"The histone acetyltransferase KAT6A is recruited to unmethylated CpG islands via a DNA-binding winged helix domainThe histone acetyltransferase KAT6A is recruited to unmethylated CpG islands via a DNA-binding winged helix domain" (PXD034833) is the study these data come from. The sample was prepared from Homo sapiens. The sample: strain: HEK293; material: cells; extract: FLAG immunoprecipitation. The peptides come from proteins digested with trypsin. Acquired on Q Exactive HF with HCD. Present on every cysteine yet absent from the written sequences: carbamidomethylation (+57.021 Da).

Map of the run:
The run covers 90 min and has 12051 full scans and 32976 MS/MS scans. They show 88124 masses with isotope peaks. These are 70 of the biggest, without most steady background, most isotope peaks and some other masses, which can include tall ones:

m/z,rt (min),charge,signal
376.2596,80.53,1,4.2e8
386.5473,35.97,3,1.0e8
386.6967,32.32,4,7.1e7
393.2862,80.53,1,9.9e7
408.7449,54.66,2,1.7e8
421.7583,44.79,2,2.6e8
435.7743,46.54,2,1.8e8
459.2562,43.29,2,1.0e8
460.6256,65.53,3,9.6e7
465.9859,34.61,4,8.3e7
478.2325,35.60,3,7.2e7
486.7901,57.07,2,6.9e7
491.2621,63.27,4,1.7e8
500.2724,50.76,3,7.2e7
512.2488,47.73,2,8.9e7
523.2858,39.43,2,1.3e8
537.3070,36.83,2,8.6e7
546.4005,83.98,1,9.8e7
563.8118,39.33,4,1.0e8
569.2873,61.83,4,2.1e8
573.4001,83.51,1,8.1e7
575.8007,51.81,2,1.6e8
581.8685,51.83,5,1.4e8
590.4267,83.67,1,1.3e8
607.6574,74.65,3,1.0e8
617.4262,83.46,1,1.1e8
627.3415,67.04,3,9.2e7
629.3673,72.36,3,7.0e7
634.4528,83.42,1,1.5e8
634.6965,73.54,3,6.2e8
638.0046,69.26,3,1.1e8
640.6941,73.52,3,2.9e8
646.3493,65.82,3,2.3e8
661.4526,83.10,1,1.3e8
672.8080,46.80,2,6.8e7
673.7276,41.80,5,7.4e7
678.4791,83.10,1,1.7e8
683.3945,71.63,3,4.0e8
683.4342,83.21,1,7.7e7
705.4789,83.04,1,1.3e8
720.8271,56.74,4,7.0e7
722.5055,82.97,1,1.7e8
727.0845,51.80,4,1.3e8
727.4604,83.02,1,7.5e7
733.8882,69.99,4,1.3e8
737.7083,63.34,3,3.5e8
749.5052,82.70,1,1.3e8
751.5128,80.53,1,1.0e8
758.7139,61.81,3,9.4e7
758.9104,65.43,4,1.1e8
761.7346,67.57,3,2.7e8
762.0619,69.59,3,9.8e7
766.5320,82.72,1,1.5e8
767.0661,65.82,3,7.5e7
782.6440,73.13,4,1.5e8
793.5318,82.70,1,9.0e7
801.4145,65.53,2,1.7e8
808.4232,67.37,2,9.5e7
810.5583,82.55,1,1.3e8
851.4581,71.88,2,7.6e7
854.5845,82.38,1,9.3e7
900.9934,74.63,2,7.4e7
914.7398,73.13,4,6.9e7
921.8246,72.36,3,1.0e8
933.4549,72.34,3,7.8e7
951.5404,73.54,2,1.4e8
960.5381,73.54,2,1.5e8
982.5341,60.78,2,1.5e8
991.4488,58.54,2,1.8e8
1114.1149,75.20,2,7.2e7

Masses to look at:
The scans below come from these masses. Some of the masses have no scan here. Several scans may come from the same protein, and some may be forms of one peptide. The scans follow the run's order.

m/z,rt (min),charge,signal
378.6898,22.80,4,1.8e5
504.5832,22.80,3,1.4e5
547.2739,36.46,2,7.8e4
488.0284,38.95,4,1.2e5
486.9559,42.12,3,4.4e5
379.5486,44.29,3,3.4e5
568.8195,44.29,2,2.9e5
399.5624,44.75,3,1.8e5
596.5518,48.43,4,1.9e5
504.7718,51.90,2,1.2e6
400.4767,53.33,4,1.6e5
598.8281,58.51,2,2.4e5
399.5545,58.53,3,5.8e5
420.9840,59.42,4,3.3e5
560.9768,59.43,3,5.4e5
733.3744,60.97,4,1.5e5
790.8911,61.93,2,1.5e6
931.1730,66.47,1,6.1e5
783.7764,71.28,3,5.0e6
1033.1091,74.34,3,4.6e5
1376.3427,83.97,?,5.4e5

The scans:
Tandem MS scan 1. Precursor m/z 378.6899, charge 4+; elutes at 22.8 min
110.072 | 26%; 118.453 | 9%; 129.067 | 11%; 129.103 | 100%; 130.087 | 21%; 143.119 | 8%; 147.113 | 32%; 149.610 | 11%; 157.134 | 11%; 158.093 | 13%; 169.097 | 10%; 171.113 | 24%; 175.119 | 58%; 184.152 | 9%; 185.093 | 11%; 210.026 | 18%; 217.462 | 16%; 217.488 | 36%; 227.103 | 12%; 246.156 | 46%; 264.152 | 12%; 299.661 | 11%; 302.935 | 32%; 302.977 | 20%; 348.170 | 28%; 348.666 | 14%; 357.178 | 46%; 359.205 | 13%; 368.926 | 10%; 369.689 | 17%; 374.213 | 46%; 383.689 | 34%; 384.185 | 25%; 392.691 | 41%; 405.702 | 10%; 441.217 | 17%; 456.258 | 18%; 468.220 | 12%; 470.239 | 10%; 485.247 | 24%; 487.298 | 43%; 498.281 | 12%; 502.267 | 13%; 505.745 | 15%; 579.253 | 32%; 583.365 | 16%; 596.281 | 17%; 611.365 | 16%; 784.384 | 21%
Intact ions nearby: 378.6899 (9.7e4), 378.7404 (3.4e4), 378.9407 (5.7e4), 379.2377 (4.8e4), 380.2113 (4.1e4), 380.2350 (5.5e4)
Peak annotations: 110.072 -> imm(H); 158.093 -> y1-NH3; 169.097 -> internal-AP; 175.119 -> y1; 227.103 -> internal-PE; 246.156 -> y2; 348.170 -> b6-H2O++; 348.666 -> b6-NH3++; 357.178 -> b6++; 374.213 -> y3; 383.689 -> b7-H2O++; 384.185 -> b7-NH3++; 392.691 -> b7++; 441.217 -> b8++; 485.247 -> y4-NH3; 502.267 -> y4; 505.745 -> b9++; 784.384 -> b7
Peptide candidates:
- KICSHSAPEQQAR, high

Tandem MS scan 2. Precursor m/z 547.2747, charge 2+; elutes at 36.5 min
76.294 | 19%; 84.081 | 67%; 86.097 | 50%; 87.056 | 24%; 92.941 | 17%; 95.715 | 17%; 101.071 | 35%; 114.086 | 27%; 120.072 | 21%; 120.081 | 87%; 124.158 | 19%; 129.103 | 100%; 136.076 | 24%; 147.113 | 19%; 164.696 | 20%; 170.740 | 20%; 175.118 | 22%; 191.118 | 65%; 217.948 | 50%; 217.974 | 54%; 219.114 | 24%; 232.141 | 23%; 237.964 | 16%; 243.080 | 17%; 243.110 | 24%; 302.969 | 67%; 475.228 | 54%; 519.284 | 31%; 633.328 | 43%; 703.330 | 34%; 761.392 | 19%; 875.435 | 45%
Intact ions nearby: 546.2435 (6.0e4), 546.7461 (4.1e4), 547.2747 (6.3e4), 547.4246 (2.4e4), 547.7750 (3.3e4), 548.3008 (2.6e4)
Peak annotations: 86.097 -> imm(L/I); 87.056 -> imm(N); 101.071 -> imm(Q); 120.081 -> imm(F); 175.118 -> y1; 191.118 -> a2; 219.114 -> b2; 232.141 -> y2; 519.284 -> y5; 633.328 -> y6; 761.392 -> y7; 875.435 -> y8
Peptide candidates:
- AFNQNSSLGR, high

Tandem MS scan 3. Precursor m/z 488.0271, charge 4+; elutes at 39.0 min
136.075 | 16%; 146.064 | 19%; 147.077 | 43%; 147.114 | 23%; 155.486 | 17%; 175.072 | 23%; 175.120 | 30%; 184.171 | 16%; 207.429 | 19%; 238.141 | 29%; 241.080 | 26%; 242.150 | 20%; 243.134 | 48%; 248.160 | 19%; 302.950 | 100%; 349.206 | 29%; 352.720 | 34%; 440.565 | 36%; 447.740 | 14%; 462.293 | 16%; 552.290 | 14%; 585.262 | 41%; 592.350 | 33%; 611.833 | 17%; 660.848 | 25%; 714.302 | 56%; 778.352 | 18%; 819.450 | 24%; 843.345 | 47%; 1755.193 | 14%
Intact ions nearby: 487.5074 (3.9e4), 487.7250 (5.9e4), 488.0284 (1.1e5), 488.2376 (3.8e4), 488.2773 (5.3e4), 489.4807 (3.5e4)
Peak annotations: 147.077 -> a2; 147.114 -> y1; 175.072 -> b2; 248.160 -> y2; 349.206 -> y3; 352.720 -> y6++; 462.293 -> y4; 592.350 -> y16+++; 819.450 -> y7
Peptide candidates:
- SSSTKGKLELVDNKITTK, fairly high

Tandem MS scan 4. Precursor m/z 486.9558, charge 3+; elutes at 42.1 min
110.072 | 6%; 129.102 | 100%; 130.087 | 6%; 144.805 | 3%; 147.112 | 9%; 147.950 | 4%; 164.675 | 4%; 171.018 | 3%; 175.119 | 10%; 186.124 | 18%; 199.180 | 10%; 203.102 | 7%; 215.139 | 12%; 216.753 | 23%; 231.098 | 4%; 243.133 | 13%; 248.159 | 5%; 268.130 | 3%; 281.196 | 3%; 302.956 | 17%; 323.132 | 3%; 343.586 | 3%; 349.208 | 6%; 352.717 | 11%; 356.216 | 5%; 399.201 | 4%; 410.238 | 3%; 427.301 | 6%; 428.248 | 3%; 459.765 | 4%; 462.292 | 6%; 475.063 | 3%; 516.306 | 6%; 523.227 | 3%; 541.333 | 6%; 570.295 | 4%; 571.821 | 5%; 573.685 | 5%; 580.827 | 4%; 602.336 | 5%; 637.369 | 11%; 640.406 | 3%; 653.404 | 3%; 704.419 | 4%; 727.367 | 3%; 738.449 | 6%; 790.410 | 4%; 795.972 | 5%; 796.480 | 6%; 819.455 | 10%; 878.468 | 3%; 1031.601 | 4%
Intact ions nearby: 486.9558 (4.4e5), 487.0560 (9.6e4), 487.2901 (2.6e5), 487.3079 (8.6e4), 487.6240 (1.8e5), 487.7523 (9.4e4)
Relative to scan 3, this peptide measures about 490.23 Da lighter. Recurring here: that scan's y1, y2, y3, y4, y6++ and y7.
Peak annotations: 129.102 -> y1-H2O; 130.087 -> y1-NH3; 147.112 -> y1; 186.124 -> b2; 248.159 -> y2; 281.196 -> b3-H2O; 349.208 -> y3; 352.717 -> y6++; 356.216 -> internal-LEL; 428.248 -> b4; 459.765 -> y8++; 462.292 -> y4; 516.306 -> y9++; 541.333 -> b5; 571.821 -> y10-H2O++; 580.827 -> y10++; 637.369 -> y11++; 640.406 -> b6; 704.419 -> y6; 819.455 -> y7; 1031.601 -> y9
Peptide candidates:
- GKLELVDNKITTK, high

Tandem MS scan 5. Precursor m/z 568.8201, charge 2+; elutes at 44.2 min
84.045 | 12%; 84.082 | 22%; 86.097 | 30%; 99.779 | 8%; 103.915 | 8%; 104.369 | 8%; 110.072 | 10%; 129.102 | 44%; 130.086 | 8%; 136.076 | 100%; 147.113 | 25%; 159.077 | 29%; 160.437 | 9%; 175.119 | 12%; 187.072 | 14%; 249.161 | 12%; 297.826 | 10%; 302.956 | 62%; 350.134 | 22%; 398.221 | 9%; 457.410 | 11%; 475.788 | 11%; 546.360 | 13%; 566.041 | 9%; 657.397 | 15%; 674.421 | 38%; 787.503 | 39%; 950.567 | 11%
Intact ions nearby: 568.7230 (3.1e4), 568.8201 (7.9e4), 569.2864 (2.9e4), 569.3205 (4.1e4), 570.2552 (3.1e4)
Peak annotations: 84.045 -> imm(Q-NH3); 84.082 -> imm(K-NH3); 86.097 -> imm(L/I); 129.102 -> y1-H2O; 130.086 -> y1-NH3; 136.076 -> imm(Y); 147.113 -> y1; 159.077 -> a2; 187.072 -> b2; 350.134 -> b3; 475.788 -> y8++; 546.360 -> y5; 657.397 -> y6-NH3; 674.421 -> y6; 787.503 -> y7; 950.567 -> y8
Peptide candidates:
- DAYLQSLAKK, high

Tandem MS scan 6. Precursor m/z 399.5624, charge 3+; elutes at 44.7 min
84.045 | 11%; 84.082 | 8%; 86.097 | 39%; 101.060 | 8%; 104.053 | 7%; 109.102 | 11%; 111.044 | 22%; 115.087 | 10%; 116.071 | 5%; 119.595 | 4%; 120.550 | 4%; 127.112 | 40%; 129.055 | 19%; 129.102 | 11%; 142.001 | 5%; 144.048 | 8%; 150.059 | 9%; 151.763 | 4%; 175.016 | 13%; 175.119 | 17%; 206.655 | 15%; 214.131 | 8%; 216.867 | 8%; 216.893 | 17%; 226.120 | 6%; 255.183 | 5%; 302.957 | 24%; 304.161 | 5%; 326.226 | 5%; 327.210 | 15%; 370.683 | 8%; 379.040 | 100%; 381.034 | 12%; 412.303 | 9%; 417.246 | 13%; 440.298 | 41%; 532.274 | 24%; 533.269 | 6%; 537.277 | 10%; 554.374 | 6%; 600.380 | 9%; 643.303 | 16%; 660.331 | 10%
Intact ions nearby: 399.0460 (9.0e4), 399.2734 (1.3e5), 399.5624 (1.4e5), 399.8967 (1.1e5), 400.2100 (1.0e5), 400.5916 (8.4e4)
Peak annotations: 84.045 -> imm(E-H2O); 86.097 -> imm(L/I); 175.119 -> y1; 214.131 -> b2; 304.161 -> y2; 327.210 -> b3; 370.683 -> y6-NH3++; 412.303 -> a4; 417.246 -> y3; 440.298 -> b4; 532.274 -> y4; 643.303 -> y5-NH3; 660.331 -> y5
Peptide candidates:
- GRILPQDLER, high

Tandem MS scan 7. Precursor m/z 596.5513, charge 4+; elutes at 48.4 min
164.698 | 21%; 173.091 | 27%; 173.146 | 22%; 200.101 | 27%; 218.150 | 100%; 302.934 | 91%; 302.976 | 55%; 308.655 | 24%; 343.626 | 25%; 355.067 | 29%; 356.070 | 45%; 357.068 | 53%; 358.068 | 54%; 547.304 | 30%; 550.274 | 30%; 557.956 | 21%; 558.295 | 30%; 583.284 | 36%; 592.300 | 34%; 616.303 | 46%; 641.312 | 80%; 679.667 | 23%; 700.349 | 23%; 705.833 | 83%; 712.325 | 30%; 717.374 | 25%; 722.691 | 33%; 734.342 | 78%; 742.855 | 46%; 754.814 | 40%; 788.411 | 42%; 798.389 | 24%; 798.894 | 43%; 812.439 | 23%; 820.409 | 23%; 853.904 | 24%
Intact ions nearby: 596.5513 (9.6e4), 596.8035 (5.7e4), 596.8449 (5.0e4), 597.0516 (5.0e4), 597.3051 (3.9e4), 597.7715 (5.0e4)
Peak annotations: 200.101 -> internal-AQ; 218.150 -> y2; 557.956 -> y15+++; 558.295 -> y15+++ isotope; 583.284 -> b5; 592.300 -> precursor-NH3++++; 641.312 -> b11++; 679.667 -> b18+++; 700.349 -> y6-NH3; 705.833 -> b12++; 712.325 -> b6; 717.374 -> y6; 722.691 -> b19+++; 734.342 -> b13++; 788.411 -> y7; 798.389 -> b14++; 798.894 -> b14++ isotope
Peptide candidates:
- (pyro)-QSRLDELRGQDEGKAQELEAK, fairly high

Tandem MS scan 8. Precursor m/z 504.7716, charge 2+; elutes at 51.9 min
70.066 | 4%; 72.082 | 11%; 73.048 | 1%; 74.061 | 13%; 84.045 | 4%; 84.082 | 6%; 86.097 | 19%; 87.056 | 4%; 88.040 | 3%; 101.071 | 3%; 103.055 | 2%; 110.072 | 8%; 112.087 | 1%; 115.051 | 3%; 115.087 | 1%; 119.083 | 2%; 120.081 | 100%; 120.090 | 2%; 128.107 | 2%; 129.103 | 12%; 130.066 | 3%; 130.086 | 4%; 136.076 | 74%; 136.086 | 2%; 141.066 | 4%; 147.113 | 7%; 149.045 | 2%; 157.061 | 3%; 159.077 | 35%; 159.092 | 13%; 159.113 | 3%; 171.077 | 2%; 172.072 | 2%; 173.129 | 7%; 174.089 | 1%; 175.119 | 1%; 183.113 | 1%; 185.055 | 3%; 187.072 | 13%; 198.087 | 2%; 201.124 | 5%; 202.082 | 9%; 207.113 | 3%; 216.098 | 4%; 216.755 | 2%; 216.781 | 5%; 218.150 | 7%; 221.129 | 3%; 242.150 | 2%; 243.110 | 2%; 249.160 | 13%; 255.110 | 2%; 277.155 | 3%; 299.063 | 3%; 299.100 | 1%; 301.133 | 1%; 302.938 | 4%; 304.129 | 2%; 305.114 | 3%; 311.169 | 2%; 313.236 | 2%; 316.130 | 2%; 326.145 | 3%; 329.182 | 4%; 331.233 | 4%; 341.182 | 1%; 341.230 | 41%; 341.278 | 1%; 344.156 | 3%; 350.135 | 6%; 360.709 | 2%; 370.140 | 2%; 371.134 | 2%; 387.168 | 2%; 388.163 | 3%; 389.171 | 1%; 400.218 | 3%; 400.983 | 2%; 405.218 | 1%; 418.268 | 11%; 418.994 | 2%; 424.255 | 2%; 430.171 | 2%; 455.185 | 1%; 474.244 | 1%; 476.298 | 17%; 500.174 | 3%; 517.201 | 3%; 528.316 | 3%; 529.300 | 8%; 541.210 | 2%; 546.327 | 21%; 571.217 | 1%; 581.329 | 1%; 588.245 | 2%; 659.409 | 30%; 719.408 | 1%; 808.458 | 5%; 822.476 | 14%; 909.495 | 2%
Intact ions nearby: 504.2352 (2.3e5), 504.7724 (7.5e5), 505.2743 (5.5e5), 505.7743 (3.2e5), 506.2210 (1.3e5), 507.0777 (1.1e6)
Against scan 5, this peptide measures about 128.10 Da lighter. Recurring here: scan 5's b2, b3 and y1. Moved by the same mass: scan 5's y5 to 418.268 (y4 here), y6 to 546.327 (y5 here), y7 to 659.409 (y6 here), y8 to 822.476 (y7 here).
Peak annotations: 84.045 -> imm(Q-NH3); 84.082 -> imm(K-NH3); 86.097 -> imm(L/I); 88.040 -> a1; 101.071 -> imm(Q); 129.103 -> y1-H2O; 130.086 -> y1-NH3; 136.076 -> imm(Y); 147.113 -> y1; 159.077 -> a2; 187.072 -> b2; 201.124 -> y2-NH3; 218.150 -> y2; 311.169 -> internal-LQS-H2O; 329.182 -> internal-LQS; 331.233 -> y3; 350.135 -> b3; 400.218 -> internal-QSLA; 418.268 -> y4; 528.316 -> y5-H2O; 529.300 -> y5-NH3; 546.327 -> y5; 659.409 -> y6; 822.476 -> y7
Peptide candidates:
- DAYLQSLAK, high

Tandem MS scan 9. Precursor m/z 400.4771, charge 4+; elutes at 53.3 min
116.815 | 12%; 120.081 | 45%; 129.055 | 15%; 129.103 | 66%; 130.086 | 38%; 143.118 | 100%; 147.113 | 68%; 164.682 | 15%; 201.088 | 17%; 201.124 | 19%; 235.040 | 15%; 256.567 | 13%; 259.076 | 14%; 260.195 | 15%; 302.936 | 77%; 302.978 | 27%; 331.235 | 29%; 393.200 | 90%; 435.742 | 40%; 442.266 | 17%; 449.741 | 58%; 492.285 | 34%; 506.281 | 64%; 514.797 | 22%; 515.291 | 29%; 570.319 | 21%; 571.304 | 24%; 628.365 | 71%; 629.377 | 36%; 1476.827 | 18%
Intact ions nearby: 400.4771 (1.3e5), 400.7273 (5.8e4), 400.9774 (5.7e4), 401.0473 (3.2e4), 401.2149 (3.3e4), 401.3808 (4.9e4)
Peak annotations: 129.103 -> y1-H2O; 130.086 -> y1-NH3; 147.113 -> y1; 260.195 -> y2; 331.235 -> y3; 393.200 -> b6++; 442.266 -> y4-H2O; 449.741 -> b7++; 506.281 -> b8++; 570.319 -> b9++; 571.304 -> y5-NH3
Peptide candidates:
- IRDDERLLQEALK, high

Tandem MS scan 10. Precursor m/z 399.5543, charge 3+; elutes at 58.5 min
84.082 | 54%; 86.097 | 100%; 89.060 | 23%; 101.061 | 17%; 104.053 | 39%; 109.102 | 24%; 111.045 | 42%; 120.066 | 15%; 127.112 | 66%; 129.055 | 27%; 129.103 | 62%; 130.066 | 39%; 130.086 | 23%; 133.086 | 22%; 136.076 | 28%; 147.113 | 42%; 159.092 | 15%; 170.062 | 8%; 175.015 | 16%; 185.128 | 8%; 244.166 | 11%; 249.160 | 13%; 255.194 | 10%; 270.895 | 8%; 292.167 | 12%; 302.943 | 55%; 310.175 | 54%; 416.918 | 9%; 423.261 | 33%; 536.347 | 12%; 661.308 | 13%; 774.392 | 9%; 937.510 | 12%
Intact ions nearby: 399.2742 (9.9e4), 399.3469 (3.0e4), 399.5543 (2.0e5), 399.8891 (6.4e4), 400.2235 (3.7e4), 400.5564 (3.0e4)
Peak annotations: 84.082 -> imm(K-NH3); 86.097 -> imm(L/I); 104.053 -> imm(M); 129.103 -> y1-H2O; 130.086 -> y1-NH3; 136.076 -> imm(Y); 147.113 -> y1; 159.092 -> imm(W); 292.167 -> y2-H2O; 310.175 -> y2; 423.261 -> y3; 536.347 -> y4; 661.308 -> b5; 774.392 -> b6; 937.510 -> y7
Peptide candidates:
- MKWTNLLYK, high

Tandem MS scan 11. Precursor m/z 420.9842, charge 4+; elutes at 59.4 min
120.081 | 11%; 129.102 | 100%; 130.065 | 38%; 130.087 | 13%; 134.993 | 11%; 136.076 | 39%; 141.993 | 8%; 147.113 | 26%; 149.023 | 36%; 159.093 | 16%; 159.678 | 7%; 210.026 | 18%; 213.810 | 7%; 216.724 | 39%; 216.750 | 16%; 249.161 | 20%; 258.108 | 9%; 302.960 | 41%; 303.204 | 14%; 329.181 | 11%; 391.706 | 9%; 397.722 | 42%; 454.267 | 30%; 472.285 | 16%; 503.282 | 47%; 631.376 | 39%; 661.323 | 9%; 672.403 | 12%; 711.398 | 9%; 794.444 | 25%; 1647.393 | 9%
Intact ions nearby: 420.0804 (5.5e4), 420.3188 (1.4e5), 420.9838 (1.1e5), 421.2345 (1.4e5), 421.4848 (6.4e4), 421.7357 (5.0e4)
Relative to scan 10, this peptide measures about 484.27 Da heavier. The peaks in common include that scan's b5 and y1. Shifted by that mass: scan 10's y2 to 794.444 (y7 here).
Peak annotations: 129.102 -> y1-H2O; 130.087 -> y1-NH3; 136.076 -> imm(Y); 147.113 -> y1; 159.093 -> imm(W); 258.108 -> internal-AEG; 303.204 -> y3; 329.181 -> internal-TNL; 397.722 -> y7++; 454.267 -> y8++; 503.282 -> y5; 631.376 -> y6; 661.323 -> b5; 711.398 -> y12++; 794.444 -> y7
Peptide candidates:
- MKWTNLLYKAEGVK, high

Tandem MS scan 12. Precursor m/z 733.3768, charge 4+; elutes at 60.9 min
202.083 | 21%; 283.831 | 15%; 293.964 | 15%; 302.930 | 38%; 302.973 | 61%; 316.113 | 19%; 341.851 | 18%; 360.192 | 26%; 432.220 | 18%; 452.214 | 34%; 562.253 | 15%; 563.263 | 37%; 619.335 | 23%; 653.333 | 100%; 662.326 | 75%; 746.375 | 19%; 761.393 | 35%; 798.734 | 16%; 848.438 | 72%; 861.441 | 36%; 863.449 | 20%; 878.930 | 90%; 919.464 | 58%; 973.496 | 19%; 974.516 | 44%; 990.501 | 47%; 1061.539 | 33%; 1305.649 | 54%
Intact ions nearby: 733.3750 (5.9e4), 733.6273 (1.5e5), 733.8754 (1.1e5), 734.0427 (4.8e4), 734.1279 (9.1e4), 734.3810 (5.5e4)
Peak annotations: 316.113 -> internal-EEG; 432.220 -> y4; 452.214 -> internal-PPAEG; 563.263 -> y5; 653.333 -> b13++; 662.326 -> y6; 761.393 -> y7; 848.438 -> y8; 878.930 -> b18++; 919.464 -> y9; 974.516 -> b10-NH3; 990.501 -> y10; 1061.539 -> y11; 1305.649 -> b13
Peptide candidates:
- GHVAIKAGQEEGQPPAEGLAAASVVMAADR, fairly high

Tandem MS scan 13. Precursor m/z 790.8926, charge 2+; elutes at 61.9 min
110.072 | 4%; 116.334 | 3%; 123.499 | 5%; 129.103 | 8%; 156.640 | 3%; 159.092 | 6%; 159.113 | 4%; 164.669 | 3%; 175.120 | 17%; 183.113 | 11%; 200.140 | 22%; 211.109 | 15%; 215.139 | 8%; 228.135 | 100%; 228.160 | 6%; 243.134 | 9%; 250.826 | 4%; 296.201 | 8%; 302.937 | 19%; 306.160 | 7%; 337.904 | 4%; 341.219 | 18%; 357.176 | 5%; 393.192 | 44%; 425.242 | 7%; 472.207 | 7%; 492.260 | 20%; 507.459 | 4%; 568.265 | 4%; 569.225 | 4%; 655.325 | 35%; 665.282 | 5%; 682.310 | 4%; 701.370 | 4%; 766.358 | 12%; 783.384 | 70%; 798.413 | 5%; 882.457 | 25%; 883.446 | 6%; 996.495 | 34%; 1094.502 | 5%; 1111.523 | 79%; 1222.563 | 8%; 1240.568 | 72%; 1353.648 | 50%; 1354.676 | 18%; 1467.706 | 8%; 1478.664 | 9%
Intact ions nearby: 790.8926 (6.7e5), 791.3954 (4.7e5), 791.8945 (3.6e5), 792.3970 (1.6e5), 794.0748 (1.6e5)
Peak annotations: 175.120 -> y1; 200.140 -> a2; 211.109 -> b2-NH3; 215.139 -> internal-LE-CO; 228.135 -> b2; 243.134 -> internal-LE; 306.160 -> y2; 341.219 -> b3; 357.176 -> internal-NLE; 393.192 -> y3; 472.207 -> internal-NLED; 492.260 -> y4; 568.265 -> b5-NH3; 655.325 -> y5; 682.310 -> b6-NH3; 766.358 -> y6-NH3; 783.384 -> y6; 882.457 -> y7; 996.495 -> y8; 1094.502 -> y9-NH3; 1111.523 -> y9; 1222.563 -> y10-H2O; 1240.568 -> y10; 1353.648 -> y11; 1467.706 -> y12
Peptide candidates:
- INLEDNVQYVSMR, high

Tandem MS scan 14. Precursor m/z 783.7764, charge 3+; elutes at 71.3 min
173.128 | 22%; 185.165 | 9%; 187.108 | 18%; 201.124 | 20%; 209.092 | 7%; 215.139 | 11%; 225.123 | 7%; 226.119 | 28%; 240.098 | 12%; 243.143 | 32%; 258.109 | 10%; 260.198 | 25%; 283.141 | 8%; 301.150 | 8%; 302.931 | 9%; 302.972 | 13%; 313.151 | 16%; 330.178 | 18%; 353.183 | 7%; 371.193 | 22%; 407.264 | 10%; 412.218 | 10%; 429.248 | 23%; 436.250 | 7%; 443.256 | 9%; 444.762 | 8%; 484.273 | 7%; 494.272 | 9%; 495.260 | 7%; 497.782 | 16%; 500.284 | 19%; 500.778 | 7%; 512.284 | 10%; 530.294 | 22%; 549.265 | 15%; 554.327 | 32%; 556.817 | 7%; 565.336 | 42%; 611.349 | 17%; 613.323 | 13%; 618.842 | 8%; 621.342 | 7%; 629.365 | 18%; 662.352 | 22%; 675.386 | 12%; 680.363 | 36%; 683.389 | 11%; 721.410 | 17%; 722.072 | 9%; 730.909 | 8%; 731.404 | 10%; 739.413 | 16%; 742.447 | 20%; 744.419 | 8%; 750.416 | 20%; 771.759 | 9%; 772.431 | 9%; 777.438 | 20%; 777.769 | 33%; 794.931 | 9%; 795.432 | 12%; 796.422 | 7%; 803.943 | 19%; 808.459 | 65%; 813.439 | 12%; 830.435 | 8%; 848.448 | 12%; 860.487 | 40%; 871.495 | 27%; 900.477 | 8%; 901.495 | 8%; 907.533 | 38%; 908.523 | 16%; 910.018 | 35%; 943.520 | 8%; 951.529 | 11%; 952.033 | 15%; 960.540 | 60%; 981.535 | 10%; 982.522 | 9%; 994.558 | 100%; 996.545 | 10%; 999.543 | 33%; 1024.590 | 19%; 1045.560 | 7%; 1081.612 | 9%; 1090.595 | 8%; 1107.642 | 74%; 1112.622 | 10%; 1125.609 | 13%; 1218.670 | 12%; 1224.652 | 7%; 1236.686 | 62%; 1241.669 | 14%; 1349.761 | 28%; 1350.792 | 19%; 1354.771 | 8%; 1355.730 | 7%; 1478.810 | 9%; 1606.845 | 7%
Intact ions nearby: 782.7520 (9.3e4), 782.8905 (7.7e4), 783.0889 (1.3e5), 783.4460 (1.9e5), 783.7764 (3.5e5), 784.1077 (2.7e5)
Peak annotations: -
Peptide candidates: none found

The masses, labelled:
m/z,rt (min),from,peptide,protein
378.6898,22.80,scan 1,KICSHSAPEQQAR,SURF6
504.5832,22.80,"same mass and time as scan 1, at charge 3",KICSHSAPEQQAR,SURF6
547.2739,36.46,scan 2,AFNQNSSLGR,ZNF8
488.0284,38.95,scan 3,SSSTKGKLELVDNKITTK,PRP4K
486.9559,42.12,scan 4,GKLELVDNKITTK,PRP4K
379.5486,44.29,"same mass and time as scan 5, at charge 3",DAYLQSLAKK,SURF6
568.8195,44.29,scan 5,DAYLQSLAKK,SURF6
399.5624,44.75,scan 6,GRILPQDLER,SURF6
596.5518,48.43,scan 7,(pyro)-QSRLDELRGQDEGKAQELEAK,SURF6
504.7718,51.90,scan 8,DAYLQSLAK,SURF6
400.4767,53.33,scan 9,IRDDERLLQEALK,SURF6
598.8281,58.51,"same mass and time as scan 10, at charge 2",MKWTNLLYK,SURF6
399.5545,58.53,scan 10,MKWTNLLYK,SURF6
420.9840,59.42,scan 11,MKWTNLLYKAEGVK,SURF6
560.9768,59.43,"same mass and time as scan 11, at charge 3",MKWTNLLYKAEGVK,SURF6
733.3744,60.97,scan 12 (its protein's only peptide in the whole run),GHVAIKAGQEEGQPPAEGLAAASVVMAADR,TSPYL1 (rests on one peptide)
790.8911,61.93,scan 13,INLEDNVQYVSMR,E2F6
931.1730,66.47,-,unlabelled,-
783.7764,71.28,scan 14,unlabelled,-
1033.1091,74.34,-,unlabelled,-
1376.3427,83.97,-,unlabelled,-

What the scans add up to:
- Scans 1, 5, 6, 7, 8, 9, 10 and 11: 8 peptides of Surfeit locus protein 6 (SURF6, O75683). These scans cover residues 8-29, 247-294 and 348-357 of its 361 residues.
- Scans 3 and 4: 2 peptides of Serine/threonine-protein kinase PRP4 homolog (PRP4K, Q13523). These scans cover residues 164-181 of its 1007 residues.